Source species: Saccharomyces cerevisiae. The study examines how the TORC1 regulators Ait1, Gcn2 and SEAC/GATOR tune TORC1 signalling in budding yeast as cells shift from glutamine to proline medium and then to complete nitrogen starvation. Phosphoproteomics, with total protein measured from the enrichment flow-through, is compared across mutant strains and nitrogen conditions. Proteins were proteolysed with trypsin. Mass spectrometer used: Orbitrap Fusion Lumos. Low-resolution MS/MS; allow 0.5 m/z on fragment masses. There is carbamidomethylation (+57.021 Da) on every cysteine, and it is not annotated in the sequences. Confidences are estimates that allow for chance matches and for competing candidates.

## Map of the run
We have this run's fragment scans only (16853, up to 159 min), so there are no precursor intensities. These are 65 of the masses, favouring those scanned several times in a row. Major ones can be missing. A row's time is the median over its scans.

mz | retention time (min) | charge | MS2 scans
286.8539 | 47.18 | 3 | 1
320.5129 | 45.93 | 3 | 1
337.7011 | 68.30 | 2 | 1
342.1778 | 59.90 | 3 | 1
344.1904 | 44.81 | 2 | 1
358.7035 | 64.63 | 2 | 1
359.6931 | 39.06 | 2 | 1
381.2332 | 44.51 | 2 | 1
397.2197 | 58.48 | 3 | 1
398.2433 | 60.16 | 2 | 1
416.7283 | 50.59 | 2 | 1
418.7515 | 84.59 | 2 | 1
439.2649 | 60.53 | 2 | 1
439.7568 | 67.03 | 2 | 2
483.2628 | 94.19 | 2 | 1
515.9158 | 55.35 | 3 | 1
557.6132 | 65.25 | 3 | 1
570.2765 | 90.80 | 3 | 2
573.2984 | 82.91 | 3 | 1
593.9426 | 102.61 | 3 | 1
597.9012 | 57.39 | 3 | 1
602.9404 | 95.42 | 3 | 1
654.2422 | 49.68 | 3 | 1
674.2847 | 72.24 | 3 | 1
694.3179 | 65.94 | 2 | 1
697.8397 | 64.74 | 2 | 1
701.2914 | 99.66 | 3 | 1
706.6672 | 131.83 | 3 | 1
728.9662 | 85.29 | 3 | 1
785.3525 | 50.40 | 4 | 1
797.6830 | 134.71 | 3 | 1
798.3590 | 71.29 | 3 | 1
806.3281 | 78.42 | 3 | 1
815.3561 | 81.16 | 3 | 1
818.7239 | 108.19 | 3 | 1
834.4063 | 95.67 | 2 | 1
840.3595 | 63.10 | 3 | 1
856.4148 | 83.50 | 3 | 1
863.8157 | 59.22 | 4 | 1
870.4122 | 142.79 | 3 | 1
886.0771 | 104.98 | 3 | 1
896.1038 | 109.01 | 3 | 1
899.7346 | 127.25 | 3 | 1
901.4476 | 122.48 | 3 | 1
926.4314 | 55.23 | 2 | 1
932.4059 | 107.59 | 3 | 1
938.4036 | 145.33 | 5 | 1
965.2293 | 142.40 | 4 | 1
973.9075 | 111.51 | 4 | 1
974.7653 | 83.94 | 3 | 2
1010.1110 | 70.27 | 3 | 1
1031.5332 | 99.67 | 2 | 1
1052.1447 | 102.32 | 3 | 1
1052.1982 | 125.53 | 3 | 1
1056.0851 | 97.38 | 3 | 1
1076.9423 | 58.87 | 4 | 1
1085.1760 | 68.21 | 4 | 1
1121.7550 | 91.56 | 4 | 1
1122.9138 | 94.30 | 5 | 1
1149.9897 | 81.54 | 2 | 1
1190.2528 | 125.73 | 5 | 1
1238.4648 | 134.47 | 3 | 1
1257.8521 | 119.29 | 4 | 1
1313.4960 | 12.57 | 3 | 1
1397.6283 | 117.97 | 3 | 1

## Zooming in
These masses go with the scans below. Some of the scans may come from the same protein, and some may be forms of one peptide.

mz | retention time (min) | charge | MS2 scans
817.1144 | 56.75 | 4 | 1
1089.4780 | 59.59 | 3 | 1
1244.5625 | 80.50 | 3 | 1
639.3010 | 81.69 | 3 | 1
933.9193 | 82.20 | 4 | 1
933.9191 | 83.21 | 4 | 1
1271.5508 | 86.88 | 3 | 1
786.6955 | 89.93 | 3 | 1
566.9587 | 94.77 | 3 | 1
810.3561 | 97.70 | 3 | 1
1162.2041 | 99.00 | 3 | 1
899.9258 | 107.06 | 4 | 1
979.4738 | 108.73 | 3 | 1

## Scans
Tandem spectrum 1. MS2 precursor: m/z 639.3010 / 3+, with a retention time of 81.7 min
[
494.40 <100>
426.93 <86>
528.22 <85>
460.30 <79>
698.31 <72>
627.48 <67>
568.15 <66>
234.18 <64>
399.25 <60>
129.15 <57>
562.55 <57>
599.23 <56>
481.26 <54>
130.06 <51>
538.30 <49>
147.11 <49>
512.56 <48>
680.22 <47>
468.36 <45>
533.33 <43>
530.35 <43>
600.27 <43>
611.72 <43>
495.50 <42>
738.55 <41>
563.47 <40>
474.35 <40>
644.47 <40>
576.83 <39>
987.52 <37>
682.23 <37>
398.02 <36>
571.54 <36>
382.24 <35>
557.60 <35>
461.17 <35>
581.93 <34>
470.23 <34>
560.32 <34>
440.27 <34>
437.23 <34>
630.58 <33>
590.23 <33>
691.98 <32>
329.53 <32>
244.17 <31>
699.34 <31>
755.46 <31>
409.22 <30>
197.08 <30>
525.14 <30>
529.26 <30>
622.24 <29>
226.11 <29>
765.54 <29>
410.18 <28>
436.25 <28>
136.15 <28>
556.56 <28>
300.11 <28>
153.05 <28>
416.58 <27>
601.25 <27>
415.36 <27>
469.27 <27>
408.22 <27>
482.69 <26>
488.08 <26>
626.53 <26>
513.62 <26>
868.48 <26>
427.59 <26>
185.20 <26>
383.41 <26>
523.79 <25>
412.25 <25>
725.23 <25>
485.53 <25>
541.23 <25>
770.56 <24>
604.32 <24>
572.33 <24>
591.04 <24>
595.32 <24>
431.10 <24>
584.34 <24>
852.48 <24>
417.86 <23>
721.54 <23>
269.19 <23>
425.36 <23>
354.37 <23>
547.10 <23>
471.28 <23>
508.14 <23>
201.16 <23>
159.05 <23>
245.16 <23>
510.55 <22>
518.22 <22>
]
Ranked matches: no peptide assigned

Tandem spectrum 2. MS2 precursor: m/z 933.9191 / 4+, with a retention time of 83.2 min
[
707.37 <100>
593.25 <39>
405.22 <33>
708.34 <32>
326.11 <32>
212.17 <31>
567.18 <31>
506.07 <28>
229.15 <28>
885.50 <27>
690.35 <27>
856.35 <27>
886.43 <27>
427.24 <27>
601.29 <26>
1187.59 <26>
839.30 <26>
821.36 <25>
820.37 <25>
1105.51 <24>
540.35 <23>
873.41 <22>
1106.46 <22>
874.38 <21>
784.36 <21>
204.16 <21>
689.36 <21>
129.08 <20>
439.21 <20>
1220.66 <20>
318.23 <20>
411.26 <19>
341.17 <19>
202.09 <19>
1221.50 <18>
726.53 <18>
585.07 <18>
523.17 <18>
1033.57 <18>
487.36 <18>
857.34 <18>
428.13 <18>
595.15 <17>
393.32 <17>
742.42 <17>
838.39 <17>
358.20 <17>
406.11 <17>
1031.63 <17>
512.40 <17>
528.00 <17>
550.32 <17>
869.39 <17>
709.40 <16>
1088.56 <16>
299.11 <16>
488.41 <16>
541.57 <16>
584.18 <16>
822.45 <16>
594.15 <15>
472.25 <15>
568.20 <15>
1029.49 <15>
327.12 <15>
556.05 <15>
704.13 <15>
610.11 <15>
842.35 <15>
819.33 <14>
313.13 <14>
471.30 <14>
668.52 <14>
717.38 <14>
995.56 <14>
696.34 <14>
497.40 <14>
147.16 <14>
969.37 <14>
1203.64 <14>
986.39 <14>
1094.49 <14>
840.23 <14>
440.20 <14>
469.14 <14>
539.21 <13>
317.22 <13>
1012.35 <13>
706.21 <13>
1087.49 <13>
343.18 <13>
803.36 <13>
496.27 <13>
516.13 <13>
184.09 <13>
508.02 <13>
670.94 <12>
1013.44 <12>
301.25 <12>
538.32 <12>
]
Ranked matches: {"NNENESNAITPNNIQQDNSVSNDN(deam)GNNINSTSNGK": 0.40, "NNENESNAITPNNIQQDNSVSNDNGN(deam)NINSTSNGK": 0.10, "NNENESNAITPNN(deam)IQQDNSVSNDNGNNINSTSNGK": 0.05, "NNENESNAITPNNIQQDNSVSN(deam)DNGNNINSTSNGK": 0.05}
Fragment ions for the leading candidate: {"y1-H2O": 129.08, "y1": 147.16, "y2": 204.16, "b2-NH3": 212.17, "b2": 229.15, "y3": 318.23, "b3-NH3": 341.17, "b3": 358.20, "y4": 405.22, "b4": 472.25, "y5": 506.07, "y6": 593.25, "y6 M+1": 594.15, "b5": 601.29, "y7-H2O": 689.36, "y7": 707.37, "y7 M+1": 708.34, "y8": 820.37, "b8-NH3": 856.35, "b8-NH3 M+1": 857.34, "b8": 873.41, "b9-NH3": 969.37, "b9": 986.39, "b10": 1087.49, "y11": 1105.51, "y12": 1220.66, "y12 M+1": 1221.50}

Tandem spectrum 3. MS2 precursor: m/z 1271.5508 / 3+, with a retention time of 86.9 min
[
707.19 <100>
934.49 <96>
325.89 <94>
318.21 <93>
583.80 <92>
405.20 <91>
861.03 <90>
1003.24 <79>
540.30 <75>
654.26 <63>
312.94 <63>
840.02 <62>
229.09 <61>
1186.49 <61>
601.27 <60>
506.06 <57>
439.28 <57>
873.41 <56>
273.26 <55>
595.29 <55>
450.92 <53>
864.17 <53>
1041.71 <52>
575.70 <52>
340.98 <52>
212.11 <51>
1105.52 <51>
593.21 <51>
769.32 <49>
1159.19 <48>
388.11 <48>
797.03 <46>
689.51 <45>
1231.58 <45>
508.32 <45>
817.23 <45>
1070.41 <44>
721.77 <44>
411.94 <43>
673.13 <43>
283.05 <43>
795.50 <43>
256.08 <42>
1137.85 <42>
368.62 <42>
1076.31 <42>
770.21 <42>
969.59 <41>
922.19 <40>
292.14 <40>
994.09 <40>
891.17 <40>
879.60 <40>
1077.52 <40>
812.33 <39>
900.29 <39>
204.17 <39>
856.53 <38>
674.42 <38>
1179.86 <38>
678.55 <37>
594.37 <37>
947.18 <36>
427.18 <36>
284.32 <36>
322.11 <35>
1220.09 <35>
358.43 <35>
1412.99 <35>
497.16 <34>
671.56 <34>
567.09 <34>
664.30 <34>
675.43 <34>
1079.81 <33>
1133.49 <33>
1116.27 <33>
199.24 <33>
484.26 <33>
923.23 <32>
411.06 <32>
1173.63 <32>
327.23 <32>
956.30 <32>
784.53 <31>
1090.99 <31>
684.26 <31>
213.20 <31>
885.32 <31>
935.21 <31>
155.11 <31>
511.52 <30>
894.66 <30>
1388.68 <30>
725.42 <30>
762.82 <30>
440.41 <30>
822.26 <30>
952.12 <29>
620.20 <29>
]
Ranked matches: {"NNENESNAITPNNIQQDNSVS(ph)NDNGNNINSTSNGK as its M+1 isotope": 0.40, "NNENESNAITPNNIQQDNS(ph)VSNDNGNNINSTSNGK as its M+1 isotope": 0.30, "NNENESNAIT(ph)PNNIQQDNSVSNDNGNNINSTSNGK as its M+1 isotope": 0.15}
Fragment ions for the leading candidate: {"y2": 204.17, "b2": 229.09, "y3": 318.21, "y4": 405.20, "y6": 593.21, "b5": 601.27, "b8": 873.41, "y9": 934.49, "y11": 1105.52}

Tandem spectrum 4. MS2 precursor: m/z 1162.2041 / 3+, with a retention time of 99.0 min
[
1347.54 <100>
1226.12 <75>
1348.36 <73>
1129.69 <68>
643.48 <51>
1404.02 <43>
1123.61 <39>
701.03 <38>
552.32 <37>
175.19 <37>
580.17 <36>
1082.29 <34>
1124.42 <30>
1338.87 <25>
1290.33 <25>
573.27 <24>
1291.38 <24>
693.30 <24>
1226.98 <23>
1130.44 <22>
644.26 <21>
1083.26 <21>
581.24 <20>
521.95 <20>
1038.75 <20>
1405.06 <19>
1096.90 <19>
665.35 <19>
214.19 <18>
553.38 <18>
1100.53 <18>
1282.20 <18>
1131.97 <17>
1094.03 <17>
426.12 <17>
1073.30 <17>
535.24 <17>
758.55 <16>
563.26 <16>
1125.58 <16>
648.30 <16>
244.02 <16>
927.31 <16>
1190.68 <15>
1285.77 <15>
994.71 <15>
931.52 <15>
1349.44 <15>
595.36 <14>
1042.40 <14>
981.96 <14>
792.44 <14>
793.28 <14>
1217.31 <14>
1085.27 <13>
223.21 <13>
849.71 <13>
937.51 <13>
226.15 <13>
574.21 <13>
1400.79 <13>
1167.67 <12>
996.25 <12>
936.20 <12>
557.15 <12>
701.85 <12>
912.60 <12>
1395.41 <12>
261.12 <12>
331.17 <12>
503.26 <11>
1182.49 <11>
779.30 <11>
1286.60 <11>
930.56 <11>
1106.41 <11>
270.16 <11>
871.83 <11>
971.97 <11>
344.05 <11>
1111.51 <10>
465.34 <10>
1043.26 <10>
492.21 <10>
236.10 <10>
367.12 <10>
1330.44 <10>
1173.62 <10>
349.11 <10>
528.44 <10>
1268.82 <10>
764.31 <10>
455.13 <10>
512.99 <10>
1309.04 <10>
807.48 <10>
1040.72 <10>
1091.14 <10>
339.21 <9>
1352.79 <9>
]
Ranked matches: {"VNNDHINESTVSSQYLS(ph)DDNELSLRPATER as its M+1 isotope": 0.60, "VNNDHINES(ph)TVSSQYLSDDNELSLRPATER as its M+1 isotope": 0.15, "VNNDHINESTVSS(ph)QYLSDDNELSLRPATER as its M+1 isotope": 0.10, "VNNDHINESTVS(ph)SQYLSDDNELSLRPATER as its M+1 isotope": 0.05}
Fragment ions for the leading candidate: {"y1": 175.19, "b2": 214.19, "b4-NH3": 426.12, "y8++": 465.34, "y9++": 521.95, "y5": 573.27, "b5": 580.17, "y11++": 643.48, "a6": 665.35, "b6": 693.30, "y12++": 701.03, "b18++": 1042.40, "y19-H3PO4++": 1082.29, "b19-H2O++ or y28+++": 1091.14, "prec-H3PO4+++": 1129.69, "y11": 1285.77, "y11 M+1": 1286.60, "y12": 1400.79}

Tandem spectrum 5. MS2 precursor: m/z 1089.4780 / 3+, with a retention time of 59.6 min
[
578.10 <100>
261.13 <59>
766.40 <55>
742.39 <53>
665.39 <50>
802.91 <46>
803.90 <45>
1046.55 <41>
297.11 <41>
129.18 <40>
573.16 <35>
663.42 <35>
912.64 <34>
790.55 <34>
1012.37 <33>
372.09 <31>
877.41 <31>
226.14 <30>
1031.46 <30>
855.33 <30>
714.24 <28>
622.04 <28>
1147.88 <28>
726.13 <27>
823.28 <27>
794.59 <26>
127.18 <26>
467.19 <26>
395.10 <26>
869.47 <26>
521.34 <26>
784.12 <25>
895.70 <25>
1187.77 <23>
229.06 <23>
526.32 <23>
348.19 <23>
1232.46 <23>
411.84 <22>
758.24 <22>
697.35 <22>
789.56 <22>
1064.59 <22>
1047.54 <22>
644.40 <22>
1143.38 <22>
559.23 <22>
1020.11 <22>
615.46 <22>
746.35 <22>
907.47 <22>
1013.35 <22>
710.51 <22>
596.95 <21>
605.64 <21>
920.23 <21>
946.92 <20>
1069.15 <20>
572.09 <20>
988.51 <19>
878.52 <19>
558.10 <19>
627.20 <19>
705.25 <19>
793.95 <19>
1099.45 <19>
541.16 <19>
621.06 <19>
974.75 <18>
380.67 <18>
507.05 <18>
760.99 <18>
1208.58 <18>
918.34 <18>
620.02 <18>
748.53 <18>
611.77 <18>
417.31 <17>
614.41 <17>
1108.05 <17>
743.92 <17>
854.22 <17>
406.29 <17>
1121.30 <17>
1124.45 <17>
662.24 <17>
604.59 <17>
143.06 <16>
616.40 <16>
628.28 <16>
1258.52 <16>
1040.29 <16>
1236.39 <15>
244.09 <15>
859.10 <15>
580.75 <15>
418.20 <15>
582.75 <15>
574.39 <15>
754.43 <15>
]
Ranked matches: {"ARS(ph)PLHSNSNNTNNN(deam)GANNSNLQTSGMENK": 0.65, "ARS(ph)PLHSNSNNTN(deam)NNGANNSNLQTSGMENK": 0.05, "ARS(ph)PLHSNSNNTNN(deam)NGANNSNLQTSGMENK": 0.05}
Fragment ions for the leading candidate: {"y1-H2O": 129.18, "y2": 261.13, "b3-H3PO4": 297.11, "b3": 395.10, "y4": 521.34, "b10++": 573.16, "y5": 578.10, "b6-H3PO4": 644.40, "y6": 665.39, "b6": 742.39, "y7": 766.40, "b14++": 794.59, "b15-H3PO4++": 802.91, "b10-H3PO4": 1046.55, "b10-H3PO4 M+1": 1047.54, "y11": 1208.58, "b11": 1258.52}

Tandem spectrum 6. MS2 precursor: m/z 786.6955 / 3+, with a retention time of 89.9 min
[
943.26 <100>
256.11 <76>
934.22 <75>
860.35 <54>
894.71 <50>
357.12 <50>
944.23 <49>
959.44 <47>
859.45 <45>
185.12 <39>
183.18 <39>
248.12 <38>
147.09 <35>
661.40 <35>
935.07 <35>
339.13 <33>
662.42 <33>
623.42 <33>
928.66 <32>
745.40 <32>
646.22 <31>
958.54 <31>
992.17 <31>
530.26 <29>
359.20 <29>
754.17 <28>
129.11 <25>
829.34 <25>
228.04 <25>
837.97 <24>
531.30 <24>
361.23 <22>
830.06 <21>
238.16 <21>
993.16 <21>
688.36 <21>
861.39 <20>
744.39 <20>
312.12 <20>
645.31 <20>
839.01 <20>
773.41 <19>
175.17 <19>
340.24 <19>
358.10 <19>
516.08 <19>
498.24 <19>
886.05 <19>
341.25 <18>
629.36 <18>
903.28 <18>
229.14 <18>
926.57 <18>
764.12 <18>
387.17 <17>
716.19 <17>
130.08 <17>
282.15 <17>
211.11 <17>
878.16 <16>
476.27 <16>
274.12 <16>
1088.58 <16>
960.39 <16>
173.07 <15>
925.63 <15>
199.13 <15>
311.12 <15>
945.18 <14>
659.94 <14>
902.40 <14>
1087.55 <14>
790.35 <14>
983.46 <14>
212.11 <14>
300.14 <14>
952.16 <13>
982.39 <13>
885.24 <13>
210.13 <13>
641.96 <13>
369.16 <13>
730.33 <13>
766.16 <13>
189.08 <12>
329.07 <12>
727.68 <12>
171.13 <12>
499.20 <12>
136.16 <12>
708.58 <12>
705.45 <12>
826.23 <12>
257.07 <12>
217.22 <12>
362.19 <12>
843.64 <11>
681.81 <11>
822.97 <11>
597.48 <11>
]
Ranked matches: {"DGTTPLES(ph)NRESSLEGQDLTK as its M+1 isotope": 0.45, "DGTTPLESNRES(ph)SLEGQDLTK as its M+1 isotope": 0.30, "DGTTPLESNRESS(ph)LEGQDLTK as its M+1 isotope": 0.25}
Fragment ions for the leading candidate: {"y1-H2O": 129.11, "y1": 147.09, "b2": 173.07, "y2": 248.12, "b3-H2O": 256.11, "b3": 274.12, "b4-H2O": 357.12, "y3": 361.23, "y4": 476.27, "y6": 661.40, "y12++": 681.81, "b13++": 727.68, "y14-H3PO4++ or y7-NH3": 773.41, "y7": 790.35, "y16-H3PO4++": 894.71, "y8": 903.28, "y16++ or y17-H3PO4++": 943.26, "y17++": 992.17}

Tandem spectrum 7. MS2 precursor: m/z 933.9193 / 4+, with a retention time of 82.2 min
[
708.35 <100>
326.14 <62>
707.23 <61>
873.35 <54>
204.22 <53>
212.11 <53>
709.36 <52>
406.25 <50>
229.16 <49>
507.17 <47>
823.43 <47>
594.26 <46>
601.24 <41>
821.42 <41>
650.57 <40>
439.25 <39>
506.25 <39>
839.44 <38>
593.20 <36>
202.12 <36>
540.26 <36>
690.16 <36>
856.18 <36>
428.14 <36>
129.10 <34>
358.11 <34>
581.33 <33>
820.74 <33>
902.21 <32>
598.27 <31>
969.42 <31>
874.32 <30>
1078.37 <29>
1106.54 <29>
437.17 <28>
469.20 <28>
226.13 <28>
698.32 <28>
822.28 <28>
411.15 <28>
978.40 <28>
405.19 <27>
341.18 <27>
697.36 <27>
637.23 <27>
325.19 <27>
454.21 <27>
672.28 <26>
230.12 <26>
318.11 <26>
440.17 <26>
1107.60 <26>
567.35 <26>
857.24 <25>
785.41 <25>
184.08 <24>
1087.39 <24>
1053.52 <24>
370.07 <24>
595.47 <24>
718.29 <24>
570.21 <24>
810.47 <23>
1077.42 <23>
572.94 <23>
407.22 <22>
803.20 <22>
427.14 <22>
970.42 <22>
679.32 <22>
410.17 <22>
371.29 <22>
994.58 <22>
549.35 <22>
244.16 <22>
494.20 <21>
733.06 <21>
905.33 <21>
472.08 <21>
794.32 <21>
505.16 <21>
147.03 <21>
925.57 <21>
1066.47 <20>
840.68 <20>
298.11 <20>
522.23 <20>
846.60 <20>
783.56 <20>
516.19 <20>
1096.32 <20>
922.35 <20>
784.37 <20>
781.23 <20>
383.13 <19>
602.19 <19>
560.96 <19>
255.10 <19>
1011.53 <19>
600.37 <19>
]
Ranked matches: {"NNENESNAITPNNIQQDNSVSNDNGNNINSTSN(deam)GK": 0.30, "NNENESNAITPNNIQQDNSVSNDNGNNIN(deam)STSNGK": 0.25}
Fragment ions for the leading candidate: {"y1-H2O": 129.10, "y1": 147.03, "y2": 204.22, "b2-NH3": 212.11, "b2": 229.16, "b3": 358.11, "y4": 406.25, "b4-H2O": 454.21, "y5": 507.17, "y6": 594.26, "b5": 601.24, "b5 M+1": 602.19, "y7": 708.35, "y7 M+1": 709.36, "y8": 821.42, "y8 M+1": 822.28, "b8": 873.35, "b8 M+1": 874.32, "b9-NH3": 969.42, "b9-NH3 M+1": 970.42, "b10": 1087.39, "y11": 1106.54, "y11 M+1": 1107.60}

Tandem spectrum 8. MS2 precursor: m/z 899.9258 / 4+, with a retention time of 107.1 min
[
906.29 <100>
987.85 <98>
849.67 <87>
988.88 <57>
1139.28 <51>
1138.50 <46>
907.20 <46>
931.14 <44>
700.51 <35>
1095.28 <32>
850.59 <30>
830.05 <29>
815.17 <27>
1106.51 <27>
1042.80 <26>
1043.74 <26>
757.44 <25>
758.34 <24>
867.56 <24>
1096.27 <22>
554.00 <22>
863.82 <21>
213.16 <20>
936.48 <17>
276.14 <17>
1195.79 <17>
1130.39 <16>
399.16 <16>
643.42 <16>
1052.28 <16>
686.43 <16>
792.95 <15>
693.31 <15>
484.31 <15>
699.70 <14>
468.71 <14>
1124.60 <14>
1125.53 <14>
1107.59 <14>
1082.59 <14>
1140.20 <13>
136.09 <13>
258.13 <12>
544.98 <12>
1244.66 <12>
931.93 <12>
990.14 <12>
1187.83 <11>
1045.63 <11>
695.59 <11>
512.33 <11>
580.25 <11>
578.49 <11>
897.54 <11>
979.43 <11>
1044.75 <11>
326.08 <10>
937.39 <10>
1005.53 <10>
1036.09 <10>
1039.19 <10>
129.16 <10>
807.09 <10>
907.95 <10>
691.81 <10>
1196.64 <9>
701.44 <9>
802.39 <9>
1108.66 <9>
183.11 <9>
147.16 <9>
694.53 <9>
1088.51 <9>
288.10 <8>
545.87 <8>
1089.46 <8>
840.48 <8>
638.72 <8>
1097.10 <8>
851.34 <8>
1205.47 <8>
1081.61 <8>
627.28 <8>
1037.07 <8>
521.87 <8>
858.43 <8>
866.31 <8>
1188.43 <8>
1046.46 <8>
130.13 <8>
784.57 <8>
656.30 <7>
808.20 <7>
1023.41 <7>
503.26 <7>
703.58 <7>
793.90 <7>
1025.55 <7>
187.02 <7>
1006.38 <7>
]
Ranked matches: {"VNNDHINESTVSSQYLS(ph)DDNELSLRPATERI": 0.80, "VNNDHINESTVSS(ph)QYLSDDNELSLRPATERI": 0.05, "VNNDHINESTVSSQY(ph)LSDDNELSLRPATERI": 0.05}
Fragment ions for the leading candidate: {"imm(Y)": 136.09, "y2": 288.10, "b8++": 468.71, "b9++": 512.33, "y9++": 521.87, "y10++": 578.49, "b5": 580.25, "y6": 686.43, "b6": 693.31, "y15-H3PO4++": 849.67, "y16-H3PO4++": 906.29, "y24+++": 931.14, "b8": 936.48, "b8 M+1": 937.39, "y17-H3PO4++": 987.85, "b9-H2O": 1005.53, "b9": 1023.41, "y9-NH3": 1025.55, "y9 or b18++": 1042.80, "y19-H3PO4++": 1095.28, "b10-H2O": 1106.51, "b10-H2O M+1": 1107.59, "b10": 1124.60, "y20++": 1187.83, "y21-H3PO4++": 1188.43, "b11-H2O": 1205.47}

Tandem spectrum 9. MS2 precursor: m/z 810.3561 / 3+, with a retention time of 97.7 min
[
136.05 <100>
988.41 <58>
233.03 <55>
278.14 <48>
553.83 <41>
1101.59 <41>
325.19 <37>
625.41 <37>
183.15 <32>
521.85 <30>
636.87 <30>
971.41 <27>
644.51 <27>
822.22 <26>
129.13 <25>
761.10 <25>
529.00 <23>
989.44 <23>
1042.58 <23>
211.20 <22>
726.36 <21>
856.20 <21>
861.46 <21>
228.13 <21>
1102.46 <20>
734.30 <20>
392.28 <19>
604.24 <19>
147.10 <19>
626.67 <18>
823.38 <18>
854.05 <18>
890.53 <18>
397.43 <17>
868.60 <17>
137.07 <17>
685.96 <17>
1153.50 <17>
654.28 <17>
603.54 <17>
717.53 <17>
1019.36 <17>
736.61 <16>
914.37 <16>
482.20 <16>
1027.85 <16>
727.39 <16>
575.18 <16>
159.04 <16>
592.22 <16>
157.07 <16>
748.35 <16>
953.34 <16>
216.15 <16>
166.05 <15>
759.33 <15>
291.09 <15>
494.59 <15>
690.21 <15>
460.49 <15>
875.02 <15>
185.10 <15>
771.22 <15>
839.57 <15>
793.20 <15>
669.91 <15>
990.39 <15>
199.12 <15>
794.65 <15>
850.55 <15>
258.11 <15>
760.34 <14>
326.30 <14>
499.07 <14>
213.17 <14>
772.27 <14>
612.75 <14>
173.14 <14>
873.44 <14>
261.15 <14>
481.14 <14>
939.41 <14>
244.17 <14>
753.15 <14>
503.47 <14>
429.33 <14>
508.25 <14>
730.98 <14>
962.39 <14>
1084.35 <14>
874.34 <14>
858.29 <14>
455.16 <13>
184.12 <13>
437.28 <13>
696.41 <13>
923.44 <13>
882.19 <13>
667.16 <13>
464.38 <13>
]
Ranked matches: {"YNPLNSSASNS(ph)LLNDDDHTSGK": 0.55, "YNPLNSSAS(ph)NSLLNDDDHTSGK": 0.20, "YNPLNSS(ph)ASNSLLNDDDHTSGK": 0.15, "YNPLNS(ph)SASNSLLNDDDHTSGK": 0.10}
Fragment ions for the leading candidate: {"y1-H2O": 129.13, "imm(Y)": 136.05, "y1": 147.10, "b2-NH3": 261.15, "b2": 278.14, "y3": 291.09, "y4": 392.28, "y6": 644.51, "y13++ or a7": 748.35, "y7": 759.33, "y17++": 914.37, "y18++ or y9-NH3": 971.41, "y9": 988.41, "y9 M+1": 989.44, "y10": 1101.59, "y10 M+1": 1102.46}

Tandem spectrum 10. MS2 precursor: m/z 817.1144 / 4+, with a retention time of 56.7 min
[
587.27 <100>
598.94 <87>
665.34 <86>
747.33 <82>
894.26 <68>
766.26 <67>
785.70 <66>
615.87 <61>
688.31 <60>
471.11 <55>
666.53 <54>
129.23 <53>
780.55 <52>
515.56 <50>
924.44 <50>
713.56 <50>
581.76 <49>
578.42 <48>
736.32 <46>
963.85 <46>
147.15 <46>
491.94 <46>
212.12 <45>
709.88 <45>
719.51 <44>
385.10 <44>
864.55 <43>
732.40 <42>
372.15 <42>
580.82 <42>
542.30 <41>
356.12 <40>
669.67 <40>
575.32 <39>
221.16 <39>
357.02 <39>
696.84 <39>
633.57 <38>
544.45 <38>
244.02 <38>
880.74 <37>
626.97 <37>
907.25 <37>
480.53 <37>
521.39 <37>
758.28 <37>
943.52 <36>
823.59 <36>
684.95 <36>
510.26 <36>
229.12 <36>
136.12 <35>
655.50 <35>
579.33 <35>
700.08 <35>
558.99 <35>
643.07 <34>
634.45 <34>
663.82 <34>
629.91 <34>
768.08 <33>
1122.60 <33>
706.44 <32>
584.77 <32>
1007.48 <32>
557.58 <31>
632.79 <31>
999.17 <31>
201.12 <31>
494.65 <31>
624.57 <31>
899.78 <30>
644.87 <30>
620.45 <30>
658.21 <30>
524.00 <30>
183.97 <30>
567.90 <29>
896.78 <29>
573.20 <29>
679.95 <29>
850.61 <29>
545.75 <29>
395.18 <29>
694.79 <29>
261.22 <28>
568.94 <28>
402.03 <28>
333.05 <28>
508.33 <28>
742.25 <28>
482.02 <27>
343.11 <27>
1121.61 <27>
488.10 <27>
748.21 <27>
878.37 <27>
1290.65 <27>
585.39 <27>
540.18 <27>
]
Ranked matches: {"ARS(ph)PLHSNSNNTNNNGANNSNLQTSGMENK": 0.40, "ARSPLHS(ph)NSNNTNNNGANNSNLQTSGMENK": 0.30, "ARSPLHSNS(ph)NNTNNNGANNSNLQTSGMENK": 0.25}
Fragment ions for the leading candidate: {"y1": 147.15, "y2": 261.22, "y6++": 333.05, "b3": 395.18, "y4": 521.39, "b10-H3PO4++": 524.00, "b15+++": 567.90, "b10++": 573.20, "y5": 578.42, "b11++": 629.91, "y6": 665.34, "b6": 742.25, "y7": 766.26, "y8": 894.26, "y17++ or b25+++": 896.78, "b8": 943.52, "y9": 1007.48, "y10": 1121.61}

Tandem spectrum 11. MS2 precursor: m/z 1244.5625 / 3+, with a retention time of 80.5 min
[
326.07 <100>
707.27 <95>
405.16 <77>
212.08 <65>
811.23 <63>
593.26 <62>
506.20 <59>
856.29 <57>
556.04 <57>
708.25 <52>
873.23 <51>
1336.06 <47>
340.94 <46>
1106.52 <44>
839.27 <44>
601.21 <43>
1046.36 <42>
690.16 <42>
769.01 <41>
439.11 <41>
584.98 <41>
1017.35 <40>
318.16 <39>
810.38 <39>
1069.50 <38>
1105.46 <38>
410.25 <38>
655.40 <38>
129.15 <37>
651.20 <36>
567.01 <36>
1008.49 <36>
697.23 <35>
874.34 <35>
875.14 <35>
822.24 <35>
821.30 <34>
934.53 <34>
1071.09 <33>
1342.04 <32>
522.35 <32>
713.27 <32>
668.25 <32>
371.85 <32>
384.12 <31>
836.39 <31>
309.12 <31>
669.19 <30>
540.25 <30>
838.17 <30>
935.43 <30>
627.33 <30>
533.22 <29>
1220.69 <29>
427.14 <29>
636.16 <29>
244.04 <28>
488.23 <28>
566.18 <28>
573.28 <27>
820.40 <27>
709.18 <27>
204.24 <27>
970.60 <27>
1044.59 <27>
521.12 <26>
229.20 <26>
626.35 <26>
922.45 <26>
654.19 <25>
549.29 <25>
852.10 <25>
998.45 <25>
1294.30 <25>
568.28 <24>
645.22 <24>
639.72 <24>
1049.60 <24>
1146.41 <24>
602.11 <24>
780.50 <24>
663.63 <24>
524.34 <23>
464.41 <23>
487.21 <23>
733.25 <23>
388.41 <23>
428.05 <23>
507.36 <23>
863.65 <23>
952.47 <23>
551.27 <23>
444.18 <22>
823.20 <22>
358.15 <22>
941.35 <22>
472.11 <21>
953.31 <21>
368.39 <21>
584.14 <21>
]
Ranked matches: {"NNENESNAITPNNIQQDNSVSNDNGNNINSTSNGK": 0.90}
Fragment ions: {"y2": 204.24, "b2": 229.20, "y3": 318.16, "b3": 358.15, "y4": 405.16, "a4": 444.18, "b4": 472.11, "y5-H2O": 488.23, "y5": 506.20, "y5 M+1": 507.36, "b5-NH3": 584.14, "y6": 593.26, "b5": 601.21, "y7": 707.27, "y7 M+1": 708.25, "y8": 820.40, "b8": 873.23, "b8 M+1": 874.34, "y9": 934.53, "b19++": 1049.60, "y11": 1105.46}

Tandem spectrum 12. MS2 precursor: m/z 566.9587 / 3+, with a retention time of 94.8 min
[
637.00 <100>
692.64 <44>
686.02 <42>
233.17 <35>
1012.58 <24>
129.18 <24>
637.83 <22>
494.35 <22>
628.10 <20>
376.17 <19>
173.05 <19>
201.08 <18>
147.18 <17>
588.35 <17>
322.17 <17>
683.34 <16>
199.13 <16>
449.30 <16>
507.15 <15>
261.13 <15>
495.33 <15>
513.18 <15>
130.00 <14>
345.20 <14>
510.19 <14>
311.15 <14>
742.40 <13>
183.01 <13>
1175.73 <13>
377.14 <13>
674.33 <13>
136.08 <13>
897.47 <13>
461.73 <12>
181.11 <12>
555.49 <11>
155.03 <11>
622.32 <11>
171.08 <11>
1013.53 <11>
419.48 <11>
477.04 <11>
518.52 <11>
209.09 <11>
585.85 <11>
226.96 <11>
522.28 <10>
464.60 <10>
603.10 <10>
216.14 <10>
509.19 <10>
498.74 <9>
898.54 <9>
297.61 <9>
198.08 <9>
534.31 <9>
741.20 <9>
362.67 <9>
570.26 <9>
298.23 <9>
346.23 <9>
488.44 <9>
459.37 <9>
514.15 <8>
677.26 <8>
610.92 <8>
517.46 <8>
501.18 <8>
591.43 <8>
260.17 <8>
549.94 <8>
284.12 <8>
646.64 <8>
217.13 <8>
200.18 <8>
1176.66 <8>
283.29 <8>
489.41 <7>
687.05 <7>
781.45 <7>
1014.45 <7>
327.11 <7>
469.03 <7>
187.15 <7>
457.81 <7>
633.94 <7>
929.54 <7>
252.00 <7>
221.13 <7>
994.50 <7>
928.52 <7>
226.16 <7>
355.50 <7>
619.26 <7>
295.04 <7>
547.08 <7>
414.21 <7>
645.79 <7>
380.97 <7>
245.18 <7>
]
Ranked matches: {"LSQPYDTLLRS(ph)PTK": 0.98}
Fragment ions: {"y1-H2O": 129.18, "imm(Y)": 136.08, "y1": 147.18, "a2 or y3++": 173.05, "b2-H2O": 183.01, "b2": 201.08, "b3-H2O": 311.15, "y3": 345.20, "y4-H3PO4": 414.21, "y8++": 498.74, "prec-H3PO4+++": 534.31, "y5-H3PO4": 570.26, "y11-H3PO4++ or y10++": 637.00, "y6-H3PO4": 683.34, "y11++": 686.02, "y6": 781.45, "y9-H3PO4": 1012.58, "y9-H3PO4 M+1": 1013.53}

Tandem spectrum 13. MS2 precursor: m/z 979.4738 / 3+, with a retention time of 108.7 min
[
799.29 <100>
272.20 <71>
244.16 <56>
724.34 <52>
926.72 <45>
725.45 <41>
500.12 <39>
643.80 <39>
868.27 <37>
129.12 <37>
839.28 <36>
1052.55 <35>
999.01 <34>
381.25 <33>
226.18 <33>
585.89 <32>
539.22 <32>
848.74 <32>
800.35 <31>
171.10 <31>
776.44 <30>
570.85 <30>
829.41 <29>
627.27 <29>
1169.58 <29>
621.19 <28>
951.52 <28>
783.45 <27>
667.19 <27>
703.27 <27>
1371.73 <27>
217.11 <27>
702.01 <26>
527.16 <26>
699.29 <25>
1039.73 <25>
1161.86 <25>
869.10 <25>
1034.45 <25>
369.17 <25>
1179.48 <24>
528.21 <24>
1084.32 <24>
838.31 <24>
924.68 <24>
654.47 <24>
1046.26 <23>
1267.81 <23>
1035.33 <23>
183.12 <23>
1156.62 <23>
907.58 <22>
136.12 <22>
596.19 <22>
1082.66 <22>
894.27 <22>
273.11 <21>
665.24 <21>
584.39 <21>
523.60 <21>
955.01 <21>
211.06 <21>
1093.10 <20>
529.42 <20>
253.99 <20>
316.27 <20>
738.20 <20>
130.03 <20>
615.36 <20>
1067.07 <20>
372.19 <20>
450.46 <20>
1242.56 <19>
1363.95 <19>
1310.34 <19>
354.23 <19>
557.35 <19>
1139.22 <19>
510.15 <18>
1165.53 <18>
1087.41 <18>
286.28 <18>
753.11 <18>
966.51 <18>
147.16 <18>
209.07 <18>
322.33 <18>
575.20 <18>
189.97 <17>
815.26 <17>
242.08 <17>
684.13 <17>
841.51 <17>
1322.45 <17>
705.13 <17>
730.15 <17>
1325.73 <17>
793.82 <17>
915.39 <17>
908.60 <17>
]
Ranked matches: {"IPSSPNQLNTLSDTSNSTLS(ph)PSSFHPK": 0.95}
Fragment ions: {"y1-H2O": 129.12, "y1": 147.16, "a2": 183.12, "b2": 211.06, "y2-H2O": 226.18, "y2": 244.16, "y3": 381.25, "y5": 615.36, "b7": 724.34, "y7": 799.29, "y7 M+1": 800.35, "b9": 951.52, "y8": 966.51, "b10": 1052.55, "y10-H3PO4": 1082.66, "b11": 1165.53, "y11-H3PO4": 1169.58, "y25++": 1363.95}

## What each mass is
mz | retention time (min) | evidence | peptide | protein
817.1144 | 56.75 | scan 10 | ARS(ph)PLHSNSNNTNNNGANNSNLQTSGMENK (site uncertain) | FKH2
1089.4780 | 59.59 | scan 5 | ARS(ph)PLHSNSNNTNNN(deam)GANNSNLQTSGMENK (uncertain) | FKH2, if the peptide is right
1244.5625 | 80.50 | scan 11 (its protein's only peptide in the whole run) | NNENESNAITPNNIQQDNSVSNDNGNNINSTSNGK | RHO3 (rests on one peptide)
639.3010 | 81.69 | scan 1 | no label | -
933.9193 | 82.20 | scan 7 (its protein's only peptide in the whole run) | NNENESNAITPNNIQQDNSVSNDNGNNINSTSN(deam)GK (only a guess) | RHO3, if the peptide is right (rests on one peptide)
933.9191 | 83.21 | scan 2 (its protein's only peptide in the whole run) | NNENESNAITPNNIQQDNSVSNDN(deam)GNNINSTSNGK (only a guess) | RHO3, if the peptide is right (rests on one peptide)
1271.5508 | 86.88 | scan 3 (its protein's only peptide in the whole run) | NNENESNAITPNNIQQDNSVS(ph)NDNGNNINSTSNGK as its M+1 isotope (site uncertain) | RHO3 (rests on one peptide)
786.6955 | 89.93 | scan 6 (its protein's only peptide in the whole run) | DGTTPLES(ph)NRESSLEGQDLTK as its M+1 isotope (site uncertain) | ARO80 (rests on one peptide)
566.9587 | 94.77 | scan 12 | LSQPYDTLLRS(ph)PTK | FKH2
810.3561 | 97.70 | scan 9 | YNPLNSSASNS(ph)LLNDDDHTSGK (site uncertain) | AVO1
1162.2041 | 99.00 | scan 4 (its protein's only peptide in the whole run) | VNNDHINESTVSSQYLS(ph)DDNELSLRPATER as its M+1 isotope (site uncertain) | TY2A-DR1 (or a close relative) (rests on one peptide)
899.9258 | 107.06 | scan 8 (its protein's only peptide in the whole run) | VNNDHINESTVSSQYLS(ph)DDNELSLRPATERI (site uncertain) | TY2A-DR1 (or a close relative) (rests on one peptide)
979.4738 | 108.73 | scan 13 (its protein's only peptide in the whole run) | IPSSPNQLNTLSDTSNSTLS(ph)PSSFHPK | RAD5 (rests on one peptide)

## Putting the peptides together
- Scans 4 and 8: 2 peptides of Transposon Ty2-DR1 Gag polyprotein (TY2A-DR1, Q12392). These scans cover residues 408-438 of its 438 residues. Each could also come from a close relative.
- Scans 10 and 12: 2 peptides of Fork head protein homolog 2 (FKH2, P41813). These scans cover residues 673-686 and 706-735 of its 862 residues. Scan 5 may belong here too.